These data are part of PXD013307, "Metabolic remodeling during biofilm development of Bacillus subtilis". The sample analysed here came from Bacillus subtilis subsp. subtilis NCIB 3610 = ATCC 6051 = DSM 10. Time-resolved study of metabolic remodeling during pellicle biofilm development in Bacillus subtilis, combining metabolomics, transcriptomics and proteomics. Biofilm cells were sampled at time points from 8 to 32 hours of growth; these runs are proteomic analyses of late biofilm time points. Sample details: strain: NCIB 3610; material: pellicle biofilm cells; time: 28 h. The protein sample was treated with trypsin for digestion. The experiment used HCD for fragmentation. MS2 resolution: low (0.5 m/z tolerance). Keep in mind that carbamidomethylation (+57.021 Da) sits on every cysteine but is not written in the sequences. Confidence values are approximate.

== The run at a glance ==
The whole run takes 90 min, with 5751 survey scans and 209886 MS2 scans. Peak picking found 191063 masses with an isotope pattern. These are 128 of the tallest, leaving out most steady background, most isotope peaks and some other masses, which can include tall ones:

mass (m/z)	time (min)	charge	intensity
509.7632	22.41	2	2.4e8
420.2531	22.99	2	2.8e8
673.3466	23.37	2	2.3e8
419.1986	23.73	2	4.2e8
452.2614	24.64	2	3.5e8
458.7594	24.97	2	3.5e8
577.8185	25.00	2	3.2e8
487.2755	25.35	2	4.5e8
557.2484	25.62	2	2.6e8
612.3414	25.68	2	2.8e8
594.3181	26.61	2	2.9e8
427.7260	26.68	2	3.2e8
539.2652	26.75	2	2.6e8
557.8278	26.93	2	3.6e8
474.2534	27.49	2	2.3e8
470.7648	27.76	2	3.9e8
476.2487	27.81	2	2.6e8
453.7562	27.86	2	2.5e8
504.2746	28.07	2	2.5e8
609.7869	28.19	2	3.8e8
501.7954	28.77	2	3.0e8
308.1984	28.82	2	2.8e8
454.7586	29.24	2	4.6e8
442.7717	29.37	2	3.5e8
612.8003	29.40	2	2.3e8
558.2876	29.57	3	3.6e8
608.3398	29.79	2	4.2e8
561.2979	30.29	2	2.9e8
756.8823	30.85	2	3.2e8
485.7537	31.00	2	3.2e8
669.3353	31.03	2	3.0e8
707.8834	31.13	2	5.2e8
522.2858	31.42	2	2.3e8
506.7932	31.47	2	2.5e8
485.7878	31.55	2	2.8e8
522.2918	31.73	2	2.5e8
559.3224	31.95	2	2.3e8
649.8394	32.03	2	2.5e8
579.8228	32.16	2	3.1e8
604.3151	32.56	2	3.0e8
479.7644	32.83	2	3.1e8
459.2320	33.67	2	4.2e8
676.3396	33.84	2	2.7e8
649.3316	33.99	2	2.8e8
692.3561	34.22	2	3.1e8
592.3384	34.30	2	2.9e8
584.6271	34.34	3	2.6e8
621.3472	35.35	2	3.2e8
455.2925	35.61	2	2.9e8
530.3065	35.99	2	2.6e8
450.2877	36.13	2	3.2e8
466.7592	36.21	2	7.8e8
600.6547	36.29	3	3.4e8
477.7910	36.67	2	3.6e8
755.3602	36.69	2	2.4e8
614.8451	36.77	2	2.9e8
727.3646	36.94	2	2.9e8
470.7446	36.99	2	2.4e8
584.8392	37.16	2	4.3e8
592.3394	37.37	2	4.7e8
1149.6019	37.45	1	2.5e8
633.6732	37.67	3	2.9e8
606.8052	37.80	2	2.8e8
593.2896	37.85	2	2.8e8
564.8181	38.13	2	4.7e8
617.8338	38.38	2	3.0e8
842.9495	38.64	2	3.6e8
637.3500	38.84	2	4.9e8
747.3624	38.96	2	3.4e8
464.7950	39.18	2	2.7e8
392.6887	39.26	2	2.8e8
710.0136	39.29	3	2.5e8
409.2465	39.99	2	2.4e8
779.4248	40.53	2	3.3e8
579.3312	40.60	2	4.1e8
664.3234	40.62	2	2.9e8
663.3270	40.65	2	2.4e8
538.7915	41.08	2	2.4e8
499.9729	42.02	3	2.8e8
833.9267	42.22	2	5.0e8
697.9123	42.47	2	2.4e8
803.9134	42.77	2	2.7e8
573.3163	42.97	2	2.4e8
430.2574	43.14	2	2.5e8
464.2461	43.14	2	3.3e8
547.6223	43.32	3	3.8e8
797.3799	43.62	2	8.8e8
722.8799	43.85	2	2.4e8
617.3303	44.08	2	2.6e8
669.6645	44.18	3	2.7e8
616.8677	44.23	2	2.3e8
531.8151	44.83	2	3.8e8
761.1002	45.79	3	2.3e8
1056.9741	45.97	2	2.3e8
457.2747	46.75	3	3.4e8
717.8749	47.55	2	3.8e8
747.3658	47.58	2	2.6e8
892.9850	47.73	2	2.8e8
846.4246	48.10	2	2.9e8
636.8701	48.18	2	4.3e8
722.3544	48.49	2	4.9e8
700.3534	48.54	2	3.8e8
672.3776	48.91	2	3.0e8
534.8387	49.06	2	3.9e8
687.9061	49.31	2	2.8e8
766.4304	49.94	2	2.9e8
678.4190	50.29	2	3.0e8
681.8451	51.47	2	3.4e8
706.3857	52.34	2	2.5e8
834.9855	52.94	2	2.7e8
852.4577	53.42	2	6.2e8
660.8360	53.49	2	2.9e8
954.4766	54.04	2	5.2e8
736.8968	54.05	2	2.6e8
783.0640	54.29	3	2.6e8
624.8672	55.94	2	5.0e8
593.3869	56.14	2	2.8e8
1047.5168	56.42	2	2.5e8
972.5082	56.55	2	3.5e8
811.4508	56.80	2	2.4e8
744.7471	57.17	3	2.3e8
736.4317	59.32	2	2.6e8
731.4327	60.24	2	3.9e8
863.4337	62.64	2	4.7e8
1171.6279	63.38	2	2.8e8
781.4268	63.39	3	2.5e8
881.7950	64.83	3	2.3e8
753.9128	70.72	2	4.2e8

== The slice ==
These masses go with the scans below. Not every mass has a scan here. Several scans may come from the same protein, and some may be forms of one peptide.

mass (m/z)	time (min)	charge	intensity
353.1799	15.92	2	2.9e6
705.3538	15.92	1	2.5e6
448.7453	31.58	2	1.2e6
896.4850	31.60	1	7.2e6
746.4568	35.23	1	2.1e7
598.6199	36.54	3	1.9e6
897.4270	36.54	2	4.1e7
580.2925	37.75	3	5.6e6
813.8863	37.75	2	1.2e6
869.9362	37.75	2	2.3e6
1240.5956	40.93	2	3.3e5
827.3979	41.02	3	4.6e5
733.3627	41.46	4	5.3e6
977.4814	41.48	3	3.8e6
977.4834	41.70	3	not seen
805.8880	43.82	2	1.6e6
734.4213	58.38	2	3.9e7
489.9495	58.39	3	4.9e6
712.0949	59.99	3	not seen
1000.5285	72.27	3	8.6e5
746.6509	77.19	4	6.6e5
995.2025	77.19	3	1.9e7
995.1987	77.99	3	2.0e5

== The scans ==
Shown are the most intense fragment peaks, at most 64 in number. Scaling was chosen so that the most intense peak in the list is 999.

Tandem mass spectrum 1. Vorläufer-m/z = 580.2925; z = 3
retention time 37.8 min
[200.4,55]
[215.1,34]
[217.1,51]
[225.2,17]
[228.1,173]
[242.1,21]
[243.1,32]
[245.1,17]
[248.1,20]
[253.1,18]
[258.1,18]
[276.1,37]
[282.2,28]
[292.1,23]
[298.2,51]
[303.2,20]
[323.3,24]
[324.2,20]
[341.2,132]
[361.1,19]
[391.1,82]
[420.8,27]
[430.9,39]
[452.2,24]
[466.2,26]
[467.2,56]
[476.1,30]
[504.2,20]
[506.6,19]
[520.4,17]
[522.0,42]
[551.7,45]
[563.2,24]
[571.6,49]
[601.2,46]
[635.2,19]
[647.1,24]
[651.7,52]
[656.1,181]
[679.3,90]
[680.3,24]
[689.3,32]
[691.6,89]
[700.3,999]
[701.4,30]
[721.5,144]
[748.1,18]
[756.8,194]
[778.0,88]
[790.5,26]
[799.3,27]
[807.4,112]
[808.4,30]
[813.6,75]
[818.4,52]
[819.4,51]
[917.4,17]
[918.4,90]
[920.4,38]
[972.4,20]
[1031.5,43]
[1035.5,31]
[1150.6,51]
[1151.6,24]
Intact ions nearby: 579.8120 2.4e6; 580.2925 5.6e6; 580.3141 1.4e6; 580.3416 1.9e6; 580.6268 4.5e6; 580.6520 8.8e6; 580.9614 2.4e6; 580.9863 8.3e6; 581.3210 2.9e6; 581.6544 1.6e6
Putative IDs:
- IALMCDDIQVNYRK: 99%
Peak assignments: b3 at 298.2; y2 at 303.2; y3 at 466.2; y10^2 at 656.1; y5 at 679.3; y5 isotope at 680.3; y11^2 at 721.5; y12^2 at 778.0; y6-NH3 at 790.5; y6 at 807.4; y6 isotope at 808.4; y13^2 at 813.6; y7 at 920.4; y8 at 1035.5; y9 at 1150.6; y9 isotope at 1151.6

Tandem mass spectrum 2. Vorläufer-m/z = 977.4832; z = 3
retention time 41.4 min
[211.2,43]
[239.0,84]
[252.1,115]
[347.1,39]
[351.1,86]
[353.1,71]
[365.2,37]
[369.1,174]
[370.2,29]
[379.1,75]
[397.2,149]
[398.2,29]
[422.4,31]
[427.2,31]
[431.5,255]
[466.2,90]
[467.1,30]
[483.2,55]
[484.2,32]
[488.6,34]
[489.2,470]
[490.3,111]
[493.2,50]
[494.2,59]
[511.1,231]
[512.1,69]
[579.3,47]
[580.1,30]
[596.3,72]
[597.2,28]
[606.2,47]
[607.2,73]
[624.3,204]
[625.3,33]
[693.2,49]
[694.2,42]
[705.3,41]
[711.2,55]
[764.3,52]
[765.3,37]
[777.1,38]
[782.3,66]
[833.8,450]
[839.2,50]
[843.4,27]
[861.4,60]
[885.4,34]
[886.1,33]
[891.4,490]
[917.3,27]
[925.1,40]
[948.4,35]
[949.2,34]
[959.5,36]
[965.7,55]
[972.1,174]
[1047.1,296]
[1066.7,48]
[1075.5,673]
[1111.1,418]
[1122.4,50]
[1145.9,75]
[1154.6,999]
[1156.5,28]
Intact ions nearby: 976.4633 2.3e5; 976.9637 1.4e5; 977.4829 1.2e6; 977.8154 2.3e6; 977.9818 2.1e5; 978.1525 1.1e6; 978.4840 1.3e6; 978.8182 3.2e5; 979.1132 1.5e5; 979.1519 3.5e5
Putative IDs:
- GTTHNLSAGPVDDLSINVYDRTDGSGLR: 99%
Peak assignments: y7^2 at 353.1; a4 at 369.1; b4-H2O at 379.1; b4 at 397.2; b4 isotope at 398.2; y8^2 at 431.5; a5 at 483.2; y5 at 489.2; y5 isotope at 490.3; b5-H2O at 493.2; b5-NH3 at 494.2; b5 at 511.1; b5 isotope at 512.1; a6 at 596.3; b6-H2O at 606.2; b6 at 624.3; b6 isotope at 625.3; y7 at 705.3; b8 at 782.3; y15^2 or b24^3 at 833.8; y8-H2O at 843.4; y8 at 861.4; y16^2 or y25^3 at 891.4; y17^2 at 948.4; y20^2 at 1075.5

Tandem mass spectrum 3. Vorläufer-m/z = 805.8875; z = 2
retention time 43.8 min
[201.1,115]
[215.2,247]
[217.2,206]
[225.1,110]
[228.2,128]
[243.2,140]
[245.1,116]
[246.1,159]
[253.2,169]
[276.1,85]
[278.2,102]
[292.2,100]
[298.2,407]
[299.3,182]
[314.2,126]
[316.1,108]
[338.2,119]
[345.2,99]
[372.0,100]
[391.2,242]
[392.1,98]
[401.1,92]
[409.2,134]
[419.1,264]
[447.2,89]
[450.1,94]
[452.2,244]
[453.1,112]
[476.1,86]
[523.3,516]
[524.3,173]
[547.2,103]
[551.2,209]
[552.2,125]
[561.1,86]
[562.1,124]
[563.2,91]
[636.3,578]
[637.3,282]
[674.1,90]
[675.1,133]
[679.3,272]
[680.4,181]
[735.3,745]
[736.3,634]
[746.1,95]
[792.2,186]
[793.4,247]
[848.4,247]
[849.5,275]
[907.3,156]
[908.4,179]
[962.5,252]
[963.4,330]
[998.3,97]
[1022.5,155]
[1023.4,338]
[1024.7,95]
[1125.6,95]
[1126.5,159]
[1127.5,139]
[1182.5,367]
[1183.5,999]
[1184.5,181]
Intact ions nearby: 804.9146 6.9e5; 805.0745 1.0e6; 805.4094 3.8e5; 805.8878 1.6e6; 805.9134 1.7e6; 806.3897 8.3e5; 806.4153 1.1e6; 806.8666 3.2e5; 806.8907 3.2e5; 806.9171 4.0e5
Compared with scan 1, this peptide measures about 128.10 Da lighter. Shared peaks include scan 1's b3. Shifted by that mass: that scan's y3 to 338.2 (y2 here), y5 to 551.2 (y4 here), y6 to 679.3 (y5 here), y8 to 907.3 (y7 here), y9 to 1022.5 (y8 here).
Putative IDs:
- IALMCDDIQVNYR: 90%
Peak assignments: b3 at 298.2; y2 at 338.2; y3 at 452.2; y4 at 551.2; y5 at 679.3; y7 at 907.3; y8 at 1022.5; y9 at 1182.5

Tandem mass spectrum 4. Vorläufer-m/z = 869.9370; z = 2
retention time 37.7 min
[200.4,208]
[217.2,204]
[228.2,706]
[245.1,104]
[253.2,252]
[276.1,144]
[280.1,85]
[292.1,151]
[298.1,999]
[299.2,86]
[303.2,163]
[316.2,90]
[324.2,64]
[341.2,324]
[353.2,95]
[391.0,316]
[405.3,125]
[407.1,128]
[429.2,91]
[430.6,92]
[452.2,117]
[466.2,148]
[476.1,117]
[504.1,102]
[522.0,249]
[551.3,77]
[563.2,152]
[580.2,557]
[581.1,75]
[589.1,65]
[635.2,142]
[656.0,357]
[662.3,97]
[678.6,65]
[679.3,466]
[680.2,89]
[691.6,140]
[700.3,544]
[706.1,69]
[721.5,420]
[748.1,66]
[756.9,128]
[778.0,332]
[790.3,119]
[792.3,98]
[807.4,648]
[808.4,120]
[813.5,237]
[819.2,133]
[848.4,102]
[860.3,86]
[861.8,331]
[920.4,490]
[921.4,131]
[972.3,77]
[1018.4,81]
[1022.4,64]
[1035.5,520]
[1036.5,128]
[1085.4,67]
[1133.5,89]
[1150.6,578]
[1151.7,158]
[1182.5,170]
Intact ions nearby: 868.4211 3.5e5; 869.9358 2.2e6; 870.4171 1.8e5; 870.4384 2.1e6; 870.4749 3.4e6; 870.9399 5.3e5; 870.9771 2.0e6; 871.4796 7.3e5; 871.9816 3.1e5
The same neutral mass as scan 1, in a different charge state and at about the same time. Recurring here: that scan's y6, y7, y8, y9, y10^2, y11^2, y12^2 and y13^2.
Putative IDs:
- IALMCDDIQVNYRK: 99%
Peak assignments: b3-H2O at 280.1; b3 at 298.1; y2 at 303.2; b4 at 429.2; y3 at 466.2; y4-NH3 at 563.2; y4 at 580.2; y4 isotope at 581.1; b5 at 589.1; y10^2 at 656.0; y5-NH3 at 662.3; y5 at 679.3; y5 isotope at 680.2; y11^2 at 721.5; y12^2 at 778.0; y6 at 807.4; y6 isotope at 808.4; y13^2 at 813.5; b7 at 819.2; y7 at 920.4; y7 isotope at 921.4; y8-NH3 at 1018.4; y8 at 1035.5; y8 isotope at 1036.5; y9-NH3 at 1133.5; y9 at 1150.6; y9 isotope at 1151.7

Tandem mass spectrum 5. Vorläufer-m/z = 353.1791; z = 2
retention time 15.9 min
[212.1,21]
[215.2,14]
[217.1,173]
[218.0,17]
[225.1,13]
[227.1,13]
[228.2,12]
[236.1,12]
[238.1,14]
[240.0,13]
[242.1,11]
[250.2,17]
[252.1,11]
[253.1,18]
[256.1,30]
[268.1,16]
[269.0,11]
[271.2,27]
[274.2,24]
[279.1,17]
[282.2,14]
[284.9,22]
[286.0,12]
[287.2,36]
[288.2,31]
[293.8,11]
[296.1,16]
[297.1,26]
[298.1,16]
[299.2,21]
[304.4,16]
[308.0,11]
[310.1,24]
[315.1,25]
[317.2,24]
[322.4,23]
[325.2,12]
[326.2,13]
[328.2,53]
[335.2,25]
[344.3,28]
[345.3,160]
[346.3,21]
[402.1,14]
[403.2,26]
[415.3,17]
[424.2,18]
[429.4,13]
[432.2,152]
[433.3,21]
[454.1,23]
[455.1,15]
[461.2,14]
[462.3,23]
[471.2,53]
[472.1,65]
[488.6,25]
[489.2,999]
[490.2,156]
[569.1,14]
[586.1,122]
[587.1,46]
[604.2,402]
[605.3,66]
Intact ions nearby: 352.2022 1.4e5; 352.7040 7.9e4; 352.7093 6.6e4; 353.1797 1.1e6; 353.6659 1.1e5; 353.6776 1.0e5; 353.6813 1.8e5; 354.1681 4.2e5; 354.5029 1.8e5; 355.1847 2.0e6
Putative IDs:
- TDGSGLR: 99%
Peak assignments: b2 at 217.1; b3-H2O at 256.1; y2-NH3 at 271.2; b3 at 274.2; y2 at 288.2; y3-NH3 at 328.2; y3 at 345.3; y4 at 432.2; y4 isotope at 433.3; y5-H2O at 471.2; y5 at 489.2; y5 isotope at 490.2; y6 at 604.2; y6 isotope at 605.3

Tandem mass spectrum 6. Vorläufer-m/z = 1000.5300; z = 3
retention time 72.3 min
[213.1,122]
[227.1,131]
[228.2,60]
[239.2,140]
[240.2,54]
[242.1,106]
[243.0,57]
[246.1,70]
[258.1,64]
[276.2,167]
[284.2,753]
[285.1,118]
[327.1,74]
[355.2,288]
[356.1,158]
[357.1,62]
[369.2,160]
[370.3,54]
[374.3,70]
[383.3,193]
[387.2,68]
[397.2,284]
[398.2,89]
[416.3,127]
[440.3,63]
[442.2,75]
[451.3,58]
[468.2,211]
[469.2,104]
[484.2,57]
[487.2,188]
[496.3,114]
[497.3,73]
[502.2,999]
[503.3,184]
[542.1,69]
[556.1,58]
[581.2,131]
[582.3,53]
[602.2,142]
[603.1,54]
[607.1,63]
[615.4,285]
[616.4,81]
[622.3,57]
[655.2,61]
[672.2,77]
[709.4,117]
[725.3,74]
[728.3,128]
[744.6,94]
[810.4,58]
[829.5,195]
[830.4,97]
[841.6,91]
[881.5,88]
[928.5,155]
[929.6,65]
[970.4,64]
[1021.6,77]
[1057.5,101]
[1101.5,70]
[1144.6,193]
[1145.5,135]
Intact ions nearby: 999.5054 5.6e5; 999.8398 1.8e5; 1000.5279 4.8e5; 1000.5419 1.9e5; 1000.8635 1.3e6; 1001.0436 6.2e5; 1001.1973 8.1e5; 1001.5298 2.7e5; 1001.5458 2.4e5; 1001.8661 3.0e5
Putative IDs:
- ILQLLQTASAGEDM[Oxidation]LIGQMELLLPEEK: 90%
- ILQLLQTASAGEDMLIGQM[Oxidation]ELLLPEEK: 5%
Positional isomers that this scan does not fully resolve.
Peak assignments for the leading candidate: b2 at 227.1; y2-H2O at 258.1; y2 at 276.2; a3 at 327.1; b3 at 355.2; y3-H2O at 387.2; a4 at 440.3; b4-NH3 at 451.3; b4 at 468.2; y4-H2O at 484.2; y4 at 502.2; y4 isotope at 503.3; b5 at 581.2; b5 isotope at 582.3; y5 at 615.4; y5 isotope at 616.4; b6 at 709.4; y6 at 728.3; b14^2 at 744.6; b7 at 810.4; y7 at 841.6; b8 at 881.5; y8 at 970.4; b10-H2O at 1021.6; y9 at 1101.5

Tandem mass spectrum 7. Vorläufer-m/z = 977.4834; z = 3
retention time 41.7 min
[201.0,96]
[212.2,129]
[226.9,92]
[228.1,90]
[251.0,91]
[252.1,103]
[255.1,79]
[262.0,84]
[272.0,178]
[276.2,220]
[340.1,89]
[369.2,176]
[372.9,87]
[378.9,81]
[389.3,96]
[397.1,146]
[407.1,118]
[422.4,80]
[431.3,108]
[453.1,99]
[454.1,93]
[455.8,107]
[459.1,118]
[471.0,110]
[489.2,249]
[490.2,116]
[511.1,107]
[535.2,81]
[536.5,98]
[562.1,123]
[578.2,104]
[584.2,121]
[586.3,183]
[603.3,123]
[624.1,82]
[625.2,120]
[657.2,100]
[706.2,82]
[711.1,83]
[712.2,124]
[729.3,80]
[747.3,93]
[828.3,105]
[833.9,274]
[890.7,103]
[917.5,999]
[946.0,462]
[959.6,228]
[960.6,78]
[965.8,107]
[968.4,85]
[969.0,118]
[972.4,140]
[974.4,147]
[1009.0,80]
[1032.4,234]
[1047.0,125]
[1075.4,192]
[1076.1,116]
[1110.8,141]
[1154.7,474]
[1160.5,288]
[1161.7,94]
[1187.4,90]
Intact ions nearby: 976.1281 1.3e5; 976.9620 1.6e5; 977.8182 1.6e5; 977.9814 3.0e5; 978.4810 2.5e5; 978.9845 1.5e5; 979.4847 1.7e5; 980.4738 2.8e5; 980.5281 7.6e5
Same precursor as scan 2 and at about the same time. The peaks in common include scan 2's b4, b5, y5, y8^2 and y20^2.
Putative IDs:
- GTTHNLSAGPVDDLSINVYDRTDGSGLR: 90%
Peak assignments: b4 at 397.1; y8^2 at 431.3; y5 at 489.2; b5 at 511.1; y6-H2O at 586.3; y15^2 or b24^3 at 833.9; y19^2 at 1047.0; y20^2 at 1075.4; y21^2 at 1110.8

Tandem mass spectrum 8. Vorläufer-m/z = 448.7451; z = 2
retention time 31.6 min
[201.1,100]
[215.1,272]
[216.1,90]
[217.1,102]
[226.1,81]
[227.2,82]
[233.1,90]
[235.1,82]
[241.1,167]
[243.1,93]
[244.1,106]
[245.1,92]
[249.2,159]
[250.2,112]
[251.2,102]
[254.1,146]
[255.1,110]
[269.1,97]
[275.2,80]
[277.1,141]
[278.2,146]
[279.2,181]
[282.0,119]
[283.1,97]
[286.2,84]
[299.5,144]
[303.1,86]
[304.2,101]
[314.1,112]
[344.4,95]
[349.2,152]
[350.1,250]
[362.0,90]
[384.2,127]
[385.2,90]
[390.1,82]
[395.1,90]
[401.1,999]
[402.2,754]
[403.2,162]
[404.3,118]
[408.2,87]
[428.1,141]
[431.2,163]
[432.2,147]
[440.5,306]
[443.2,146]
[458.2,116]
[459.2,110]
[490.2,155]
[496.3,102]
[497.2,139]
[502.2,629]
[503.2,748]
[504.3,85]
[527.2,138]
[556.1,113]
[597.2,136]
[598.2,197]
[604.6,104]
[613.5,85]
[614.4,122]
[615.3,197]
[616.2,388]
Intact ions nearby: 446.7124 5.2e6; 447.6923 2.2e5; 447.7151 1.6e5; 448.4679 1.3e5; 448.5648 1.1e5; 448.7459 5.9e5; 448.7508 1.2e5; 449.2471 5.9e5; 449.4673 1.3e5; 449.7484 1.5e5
Putative IDs:
- [Gln->pyro-Glu]-QAVLTPER: 98%
Peak assignments: a3 at 254.1; b3 at 282.0; y2 at 304.2; b4 at 395.1; y3 at 401.1; prec-NH3^2 at 440.5; b5 at 496.3; y4 at 502.2; y5 at 615.3

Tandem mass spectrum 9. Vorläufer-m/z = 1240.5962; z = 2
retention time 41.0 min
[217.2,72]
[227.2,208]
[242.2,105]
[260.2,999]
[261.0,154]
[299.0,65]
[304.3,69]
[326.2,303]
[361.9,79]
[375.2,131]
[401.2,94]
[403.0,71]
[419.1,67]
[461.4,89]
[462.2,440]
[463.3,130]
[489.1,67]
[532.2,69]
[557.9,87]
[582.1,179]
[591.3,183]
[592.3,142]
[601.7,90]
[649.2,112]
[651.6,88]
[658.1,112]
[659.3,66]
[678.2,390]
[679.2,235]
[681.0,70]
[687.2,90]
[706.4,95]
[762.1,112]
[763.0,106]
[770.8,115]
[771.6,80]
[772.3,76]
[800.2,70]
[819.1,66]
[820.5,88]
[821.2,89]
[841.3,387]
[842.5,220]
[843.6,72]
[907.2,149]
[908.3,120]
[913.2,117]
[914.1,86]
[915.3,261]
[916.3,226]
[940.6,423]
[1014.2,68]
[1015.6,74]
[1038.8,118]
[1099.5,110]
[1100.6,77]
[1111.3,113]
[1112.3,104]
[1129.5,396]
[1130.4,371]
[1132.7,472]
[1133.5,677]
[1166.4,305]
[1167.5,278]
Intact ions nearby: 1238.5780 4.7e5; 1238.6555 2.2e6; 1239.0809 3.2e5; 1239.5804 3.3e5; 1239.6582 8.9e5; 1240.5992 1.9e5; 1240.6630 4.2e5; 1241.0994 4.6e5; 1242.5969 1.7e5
Putative IDs:
- TDGSGLRIDVDANPEVYSESDIK: 99%
Peak assignments: y2-H2O at 242.2; y2 at 260.2; y3 at 375.2; y4 at 462.2; y4 isotope at 463.3; y5 at 591.3; y6 at 678.2; b7 at 687.2; b14^2 at 706.4; b15^2 at 770.8; a8 at 772.3; b16^2 at 820.5; y7 at 841.3; b9 at 915.3; b11 at 1129.5; y21^2 at 1132.7; y10 at 1166.4; y10 isotope at 1167.5

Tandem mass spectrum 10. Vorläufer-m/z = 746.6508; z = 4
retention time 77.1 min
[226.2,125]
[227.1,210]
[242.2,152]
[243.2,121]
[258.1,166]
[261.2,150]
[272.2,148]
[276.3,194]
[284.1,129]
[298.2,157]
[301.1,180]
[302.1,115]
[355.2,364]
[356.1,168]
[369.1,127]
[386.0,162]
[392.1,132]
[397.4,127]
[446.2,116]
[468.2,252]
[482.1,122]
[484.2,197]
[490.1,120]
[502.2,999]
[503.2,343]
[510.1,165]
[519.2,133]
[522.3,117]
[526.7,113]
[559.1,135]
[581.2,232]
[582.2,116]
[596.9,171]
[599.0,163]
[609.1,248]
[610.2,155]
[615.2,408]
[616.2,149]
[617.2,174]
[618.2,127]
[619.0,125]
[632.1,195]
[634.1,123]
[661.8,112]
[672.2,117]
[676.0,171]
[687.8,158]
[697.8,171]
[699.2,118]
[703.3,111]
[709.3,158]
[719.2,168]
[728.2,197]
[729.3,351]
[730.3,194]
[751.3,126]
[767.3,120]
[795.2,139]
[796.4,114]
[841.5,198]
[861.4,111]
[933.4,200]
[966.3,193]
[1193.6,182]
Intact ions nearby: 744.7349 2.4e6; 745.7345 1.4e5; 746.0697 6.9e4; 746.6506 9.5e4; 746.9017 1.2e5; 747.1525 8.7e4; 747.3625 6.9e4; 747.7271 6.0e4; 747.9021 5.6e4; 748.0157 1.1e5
Against scan 6, this peptide measures about 15.99 Da lighter. Recurring here: that scan's b4, b5, b6, y2, y4, y5, y6 and y7.
Putative IDs:
- ILQLLQTASAGEDMLIGQMELLLPEEK: 90%
Peak assignments: b2 at 227.1; y2-H2O at 258.1; y2 at 276.3; b3 at 355.2; b4 at 468.2; y4-H2O at 484.2; y4 at 502.2; y4 isotope at 503.2; b5 at 581.2; b5 isotope at 582.2; y5 at 615.2; y5 isotope at 616.2; b6 at 709.3; y6 at 728.2; y7 at 841.5

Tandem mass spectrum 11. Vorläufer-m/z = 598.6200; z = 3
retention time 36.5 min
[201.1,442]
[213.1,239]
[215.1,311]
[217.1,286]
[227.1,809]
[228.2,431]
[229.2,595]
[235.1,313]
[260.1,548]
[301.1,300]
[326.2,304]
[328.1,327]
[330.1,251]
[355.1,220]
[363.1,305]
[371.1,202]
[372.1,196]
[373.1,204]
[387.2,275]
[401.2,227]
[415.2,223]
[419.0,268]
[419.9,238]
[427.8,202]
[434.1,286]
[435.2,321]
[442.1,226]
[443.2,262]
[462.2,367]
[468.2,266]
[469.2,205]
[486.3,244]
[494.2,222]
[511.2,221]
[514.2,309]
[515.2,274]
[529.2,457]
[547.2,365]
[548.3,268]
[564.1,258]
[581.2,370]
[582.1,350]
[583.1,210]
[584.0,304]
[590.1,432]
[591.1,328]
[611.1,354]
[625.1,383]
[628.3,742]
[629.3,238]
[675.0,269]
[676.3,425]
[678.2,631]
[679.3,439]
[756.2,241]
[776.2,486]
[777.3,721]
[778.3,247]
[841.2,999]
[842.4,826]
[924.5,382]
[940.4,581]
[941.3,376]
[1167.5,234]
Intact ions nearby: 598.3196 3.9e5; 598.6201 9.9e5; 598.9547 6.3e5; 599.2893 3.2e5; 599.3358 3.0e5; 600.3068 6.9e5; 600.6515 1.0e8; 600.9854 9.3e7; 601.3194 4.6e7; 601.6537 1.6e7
Relative to scan 9, this peptide measures about 686.34 Da lighter. The peaks in common include scan 9's y2, y4 and y6. Moved by the same mass, divided by the ion's charge: that scan's b9 to 229.2 (b2 here), b11 to 443.2 (b4 here), b15^2 to 427.8 (b8^2 here).
Putative IDs:
- IDVDANPEVYSESDIK: 99%
Peak assignments: a2 at 201.1; b2 at 229.2; y2 at 260.1; b3 at 328.1; a4 at 415.2; b8^2 at 427.8; b4 at 443.2; y4 at 462.2; b9-H2O^2 at 468.2; a5 at 486.3; b5 at 514.2; y10^2 at 584.0; b6 at 628.3; b6 isotope at 629.3; y12^2 at 676.3; y6 at 678.2; y7 or y15^2 at 841.2; y8 at 940.4; y8 isotope at 941.3

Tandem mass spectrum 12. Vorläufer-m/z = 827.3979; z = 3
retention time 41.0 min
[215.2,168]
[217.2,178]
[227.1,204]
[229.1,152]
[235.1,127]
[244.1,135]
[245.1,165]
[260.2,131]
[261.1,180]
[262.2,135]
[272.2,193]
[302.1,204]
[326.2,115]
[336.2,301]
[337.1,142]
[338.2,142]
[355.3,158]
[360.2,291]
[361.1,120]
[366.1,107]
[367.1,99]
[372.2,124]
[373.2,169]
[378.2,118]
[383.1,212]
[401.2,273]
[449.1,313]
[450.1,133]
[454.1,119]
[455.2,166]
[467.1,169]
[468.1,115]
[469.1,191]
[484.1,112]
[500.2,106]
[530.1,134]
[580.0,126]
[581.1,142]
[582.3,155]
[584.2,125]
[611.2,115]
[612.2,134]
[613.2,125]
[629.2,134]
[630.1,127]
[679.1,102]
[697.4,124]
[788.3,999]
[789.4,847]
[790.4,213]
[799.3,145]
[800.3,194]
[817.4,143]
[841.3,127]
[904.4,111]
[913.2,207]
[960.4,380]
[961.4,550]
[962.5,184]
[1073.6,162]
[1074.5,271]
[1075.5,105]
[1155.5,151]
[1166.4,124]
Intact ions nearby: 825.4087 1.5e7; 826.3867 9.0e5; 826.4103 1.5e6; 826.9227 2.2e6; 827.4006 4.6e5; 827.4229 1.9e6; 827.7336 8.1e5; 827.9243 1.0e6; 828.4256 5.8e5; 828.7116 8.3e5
Putative IDs:
- TDGSGLRIDVDANPEVYSESDIK: 50%
Peak assignments: b2 at 217.2; y2 at 260.2; b8 at 800.3; y7 or y15^2 at 841.3; y10 at 1166.4

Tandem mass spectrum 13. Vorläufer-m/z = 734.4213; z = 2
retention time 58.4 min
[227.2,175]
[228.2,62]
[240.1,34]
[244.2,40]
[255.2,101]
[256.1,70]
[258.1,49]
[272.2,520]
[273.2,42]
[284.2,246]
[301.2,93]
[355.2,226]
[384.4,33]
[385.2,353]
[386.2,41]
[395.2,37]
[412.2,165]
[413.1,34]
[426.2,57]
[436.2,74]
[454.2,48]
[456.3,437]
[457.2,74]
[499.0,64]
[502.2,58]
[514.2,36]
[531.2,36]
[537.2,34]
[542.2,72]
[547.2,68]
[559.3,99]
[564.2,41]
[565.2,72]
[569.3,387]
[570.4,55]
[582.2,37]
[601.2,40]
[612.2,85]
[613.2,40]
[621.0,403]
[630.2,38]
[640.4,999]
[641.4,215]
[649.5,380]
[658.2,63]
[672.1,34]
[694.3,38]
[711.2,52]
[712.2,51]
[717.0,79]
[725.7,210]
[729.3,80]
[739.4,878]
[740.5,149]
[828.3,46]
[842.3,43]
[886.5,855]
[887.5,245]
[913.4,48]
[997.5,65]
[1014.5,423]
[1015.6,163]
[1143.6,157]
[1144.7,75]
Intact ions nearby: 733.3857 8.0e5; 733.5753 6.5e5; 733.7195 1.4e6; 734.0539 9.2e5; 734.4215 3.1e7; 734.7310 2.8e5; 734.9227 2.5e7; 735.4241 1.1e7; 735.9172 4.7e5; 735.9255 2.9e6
Putative IDs:
- GIGPEQFVALALPR: 99%
Peak assignments: y2-NH3 at 255.2; y2 at 272.2; y3 at 385.2; y3 isotope at 386.2; a5 at 426.2; b5-H2O at 436.2; b5 at 454.2; y4 at 456.3; y4 isotope at 457.2; b6-H2O at 564.2; b6-NH3 at 565.2; y5 at 569.3; y5 isotope at 570.4; b6 at 582.2; y11^2 at 621.0; y6 at 640.4; y6 isotope at 641.4; y12^2 at 649.5; prec-H2O^2 at 725.7; b7 at 729.3; y7 at 739.4; y7 isotope at 740.5; b8 at 828.3; y8 at 886.5; y8 isotope at 887.5; y9-NH3 at 997.5; y9 at 1014.5; y9 isotope at 1015.6; y10 at 1143.6; y10 isotope at 1144.7

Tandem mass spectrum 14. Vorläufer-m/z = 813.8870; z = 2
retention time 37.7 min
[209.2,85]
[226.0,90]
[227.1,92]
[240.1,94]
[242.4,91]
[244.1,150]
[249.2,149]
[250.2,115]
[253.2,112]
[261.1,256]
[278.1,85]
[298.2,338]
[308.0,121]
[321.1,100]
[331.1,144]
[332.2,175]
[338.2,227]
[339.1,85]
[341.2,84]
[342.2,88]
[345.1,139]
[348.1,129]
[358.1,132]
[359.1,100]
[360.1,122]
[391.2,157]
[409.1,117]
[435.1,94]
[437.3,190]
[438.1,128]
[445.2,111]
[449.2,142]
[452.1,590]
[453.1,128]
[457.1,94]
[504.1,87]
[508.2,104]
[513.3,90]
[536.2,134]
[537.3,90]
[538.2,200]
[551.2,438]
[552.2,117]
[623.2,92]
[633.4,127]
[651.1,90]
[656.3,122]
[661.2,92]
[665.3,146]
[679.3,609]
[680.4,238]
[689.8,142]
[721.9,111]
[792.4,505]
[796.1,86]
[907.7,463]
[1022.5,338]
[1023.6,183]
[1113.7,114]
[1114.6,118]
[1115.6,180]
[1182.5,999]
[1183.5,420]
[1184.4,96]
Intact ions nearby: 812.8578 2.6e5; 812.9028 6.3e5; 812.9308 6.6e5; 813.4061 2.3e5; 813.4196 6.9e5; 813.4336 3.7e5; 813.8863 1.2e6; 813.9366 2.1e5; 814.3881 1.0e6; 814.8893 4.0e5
Relative to scan 3, the neutral mass is about 16.00 Da heavier. Recurring here: scan 3's b3, y2, y3, y4, y5, y8 and y9.
Putative IDs:
- IALM[Oxidation]CDDIQVNYR: 99%
Peak assignments: b3 at 298.2; y2-NH3 at 321.1; y2 at 338.2; b4 at 445.2; y3 at 452.1; y3 isotope at 453.1; y4 at 551.2; y4 isotope at 552.2; y10^2 at 665.3; y5 at 679.3; y5 isotope at 680.4; y11^2 at 721.9; y6 at 792.4; y8 at 1022.5; y8 isotope at 1023.6; y9 at 1182.5; y9 isotope at 1183.5

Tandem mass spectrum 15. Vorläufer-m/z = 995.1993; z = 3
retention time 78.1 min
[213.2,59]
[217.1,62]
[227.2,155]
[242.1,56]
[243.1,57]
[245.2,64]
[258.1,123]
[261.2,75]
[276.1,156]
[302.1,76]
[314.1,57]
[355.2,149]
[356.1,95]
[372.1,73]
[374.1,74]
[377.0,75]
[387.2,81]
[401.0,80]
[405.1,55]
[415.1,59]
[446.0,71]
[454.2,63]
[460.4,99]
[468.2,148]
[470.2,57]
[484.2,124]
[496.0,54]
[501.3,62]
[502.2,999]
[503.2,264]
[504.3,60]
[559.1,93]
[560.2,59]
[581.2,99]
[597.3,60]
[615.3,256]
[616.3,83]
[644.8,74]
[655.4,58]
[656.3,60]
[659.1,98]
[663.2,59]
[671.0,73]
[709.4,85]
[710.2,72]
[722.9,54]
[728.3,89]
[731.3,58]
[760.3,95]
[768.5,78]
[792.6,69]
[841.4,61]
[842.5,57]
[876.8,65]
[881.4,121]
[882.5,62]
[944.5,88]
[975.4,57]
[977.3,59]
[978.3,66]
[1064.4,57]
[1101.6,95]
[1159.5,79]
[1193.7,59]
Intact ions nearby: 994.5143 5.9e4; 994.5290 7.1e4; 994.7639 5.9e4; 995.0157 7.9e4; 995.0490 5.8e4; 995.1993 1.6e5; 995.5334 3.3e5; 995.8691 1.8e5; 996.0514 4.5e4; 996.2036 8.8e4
The same neutral mass as scan 10, in a different charge state. The peaks in common include scan 10's b4, b5, b6, y2, y4, y5, y6 and y7.
Putative IDs:
- ILQLLQTASAGEDMLIGQMELLLPEEK: 99%
Peak assignments: b2 at 227.2; y2-H2O at 258.1; y2 at 276.1; b3 at 355.2; y3-H2O at 387.2; y3 at 405.1; b4 at 468.2; y4-H2O at 484.2; y4 at 502.2; y4 isotope at 503.2; b5 at 581.2; y5-H2O at 597.3; y5 at 615.3; y5 isotope at 616.3; b13^2 at 671.0; b6 at 709.4; y6 at 728.3; y7 at 841.4; b8 at 881.4; b8 isotope at 882.5; y16^2 at 944.5; y9 at 1101.6

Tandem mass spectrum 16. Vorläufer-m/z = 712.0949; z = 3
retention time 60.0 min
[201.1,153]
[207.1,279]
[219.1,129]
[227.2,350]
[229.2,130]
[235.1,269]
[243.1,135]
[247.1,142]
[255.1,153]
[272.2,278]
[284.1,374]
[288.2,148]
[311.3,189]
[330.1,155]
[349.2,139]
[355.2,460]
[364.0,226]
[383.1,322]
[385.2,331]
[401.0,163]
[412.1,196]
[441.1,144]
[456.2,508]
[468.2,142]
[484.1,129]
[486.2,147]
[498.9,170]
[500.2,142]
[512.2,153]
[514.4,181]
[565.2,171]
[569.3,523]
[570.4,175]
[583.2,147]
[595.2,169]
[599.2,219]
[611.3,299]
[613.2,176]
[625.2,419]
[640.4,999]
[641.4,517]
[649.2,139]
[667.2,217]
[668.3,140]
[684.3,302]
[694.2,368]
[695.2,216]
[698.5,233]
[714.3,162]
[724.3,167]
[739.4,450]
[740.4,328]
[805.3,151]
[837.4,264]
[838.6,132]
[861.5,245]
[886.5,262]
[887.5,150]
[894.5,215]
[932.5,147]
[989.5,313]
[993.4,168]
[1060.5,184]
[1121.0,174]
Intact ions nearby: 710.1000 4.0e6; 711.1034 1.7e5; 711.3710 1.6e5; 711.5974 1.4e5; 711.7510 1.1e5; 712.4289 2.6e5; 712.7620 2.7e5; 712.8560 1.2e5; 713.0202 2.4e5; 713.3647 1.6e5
Relative to scan 13, the neutral mass is about 666.43 Da heavier. Recurring here: that scan's y2, y3, y4, y5, y6, y7 and y8.
Putative IDs:
- LLIEK[Butyryl]GIGPEQFVALALPR: 80%
Peak assignments: b2 at 227.2; y2-NH3 at 255.1; y2 at 272.2; y3 at 385.2; y4 at 456.2; y5 at 569.3; y5 isotope at 570.4; b11^2 at 625.2; y6 at 640.4; y6 isotope at 641.4; b12^2 at 698.5; y7 at 739.4; b7 at 837.4; b7 isotope at 838.6; y8 at 886.5; y8 isotope at 887.5; b8 at 894.5; b17^2 at 932.5

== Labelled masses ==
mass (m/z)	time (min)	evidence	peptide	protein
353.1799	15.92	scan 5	TDGSGLR	dhbF
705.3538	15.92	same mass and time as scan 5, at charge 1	TDGSGLR	dhbF
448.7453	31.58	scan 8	[Gln->pyro-Glu]-QAVLTPER	dhbF
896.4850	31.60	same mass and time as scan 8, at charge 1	[Gln->pyro-Glu]-QAVLTPER	dhbF
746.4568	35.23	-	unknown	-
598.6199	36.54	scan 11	IDVDANPEVYSESDIK	dhbF
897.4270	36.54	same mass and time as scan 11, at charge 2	IDVDANPEVYSESDIK	dhbF
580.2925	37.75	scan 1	IALMCDDIQVNYRK	dhbF
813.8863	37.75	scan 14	IALM[Oxidation]CDDIQVNYR	dhbF
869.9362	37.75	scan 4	IALMCDDIQVNYRK	dhbF
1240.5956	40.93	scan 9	TDGSGLRIDVDANPEVYSESDIK	dhbF
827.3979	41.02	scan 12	TDGSGLRIDVDANPEVYSESDIK (only a guess)	dhbF, if the peptide is right
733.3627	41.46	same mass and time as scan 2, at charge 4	GTTHNLSAGPVDDLSINVYDRTDGSGLR	dhbF
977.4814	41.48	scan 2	GTTHNLSAGPVDDLSINVYDRTDGSGLR	dhbF
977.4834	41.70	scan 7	GTTHNLSAGPVDDLSINVYDRTDGSGLR	dhbF
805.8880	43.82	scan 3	IALMCDDIQVNYR	dhbF
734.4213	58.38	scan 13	GIGPEQFVALALPR	dhbF
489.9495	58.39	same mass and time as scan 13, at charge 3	GIGPEQFVALALPR	dhbF
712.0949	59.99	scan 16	LLIEK[Butyryl]GIGPEQFVALALPR (uncertain)	dhbF, if the peptide is right
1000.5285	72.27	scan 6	ILQLLQTASAGEDM[Oxidation]LIGQMELLLPEEK (site uncertain)	dhbF
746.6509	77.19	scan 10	ILQLLQTASAGEDMLIGQMELLLPEEK	dhbF
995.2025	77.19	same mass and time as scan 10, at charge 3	ILQLLQTASAGEDMLIGQMELLLPEEK	dhbF
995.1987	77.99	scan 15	ILQLLQTASAGEDMLIGQMELLLPEEK	dhbF

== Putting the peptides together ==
- Scans 1, 2, 3, 4, 5, 6, 7, 8, 9, 10, 11, 13, 14 and 15: 9 peptides of Dimodular nonribosomal peptide synthase (dhbF, P45745). These scans cover residues 366-409, 415-441, 467-488 and 504-517 of its 2378 residues. Scans 12 and 16 may belong here too.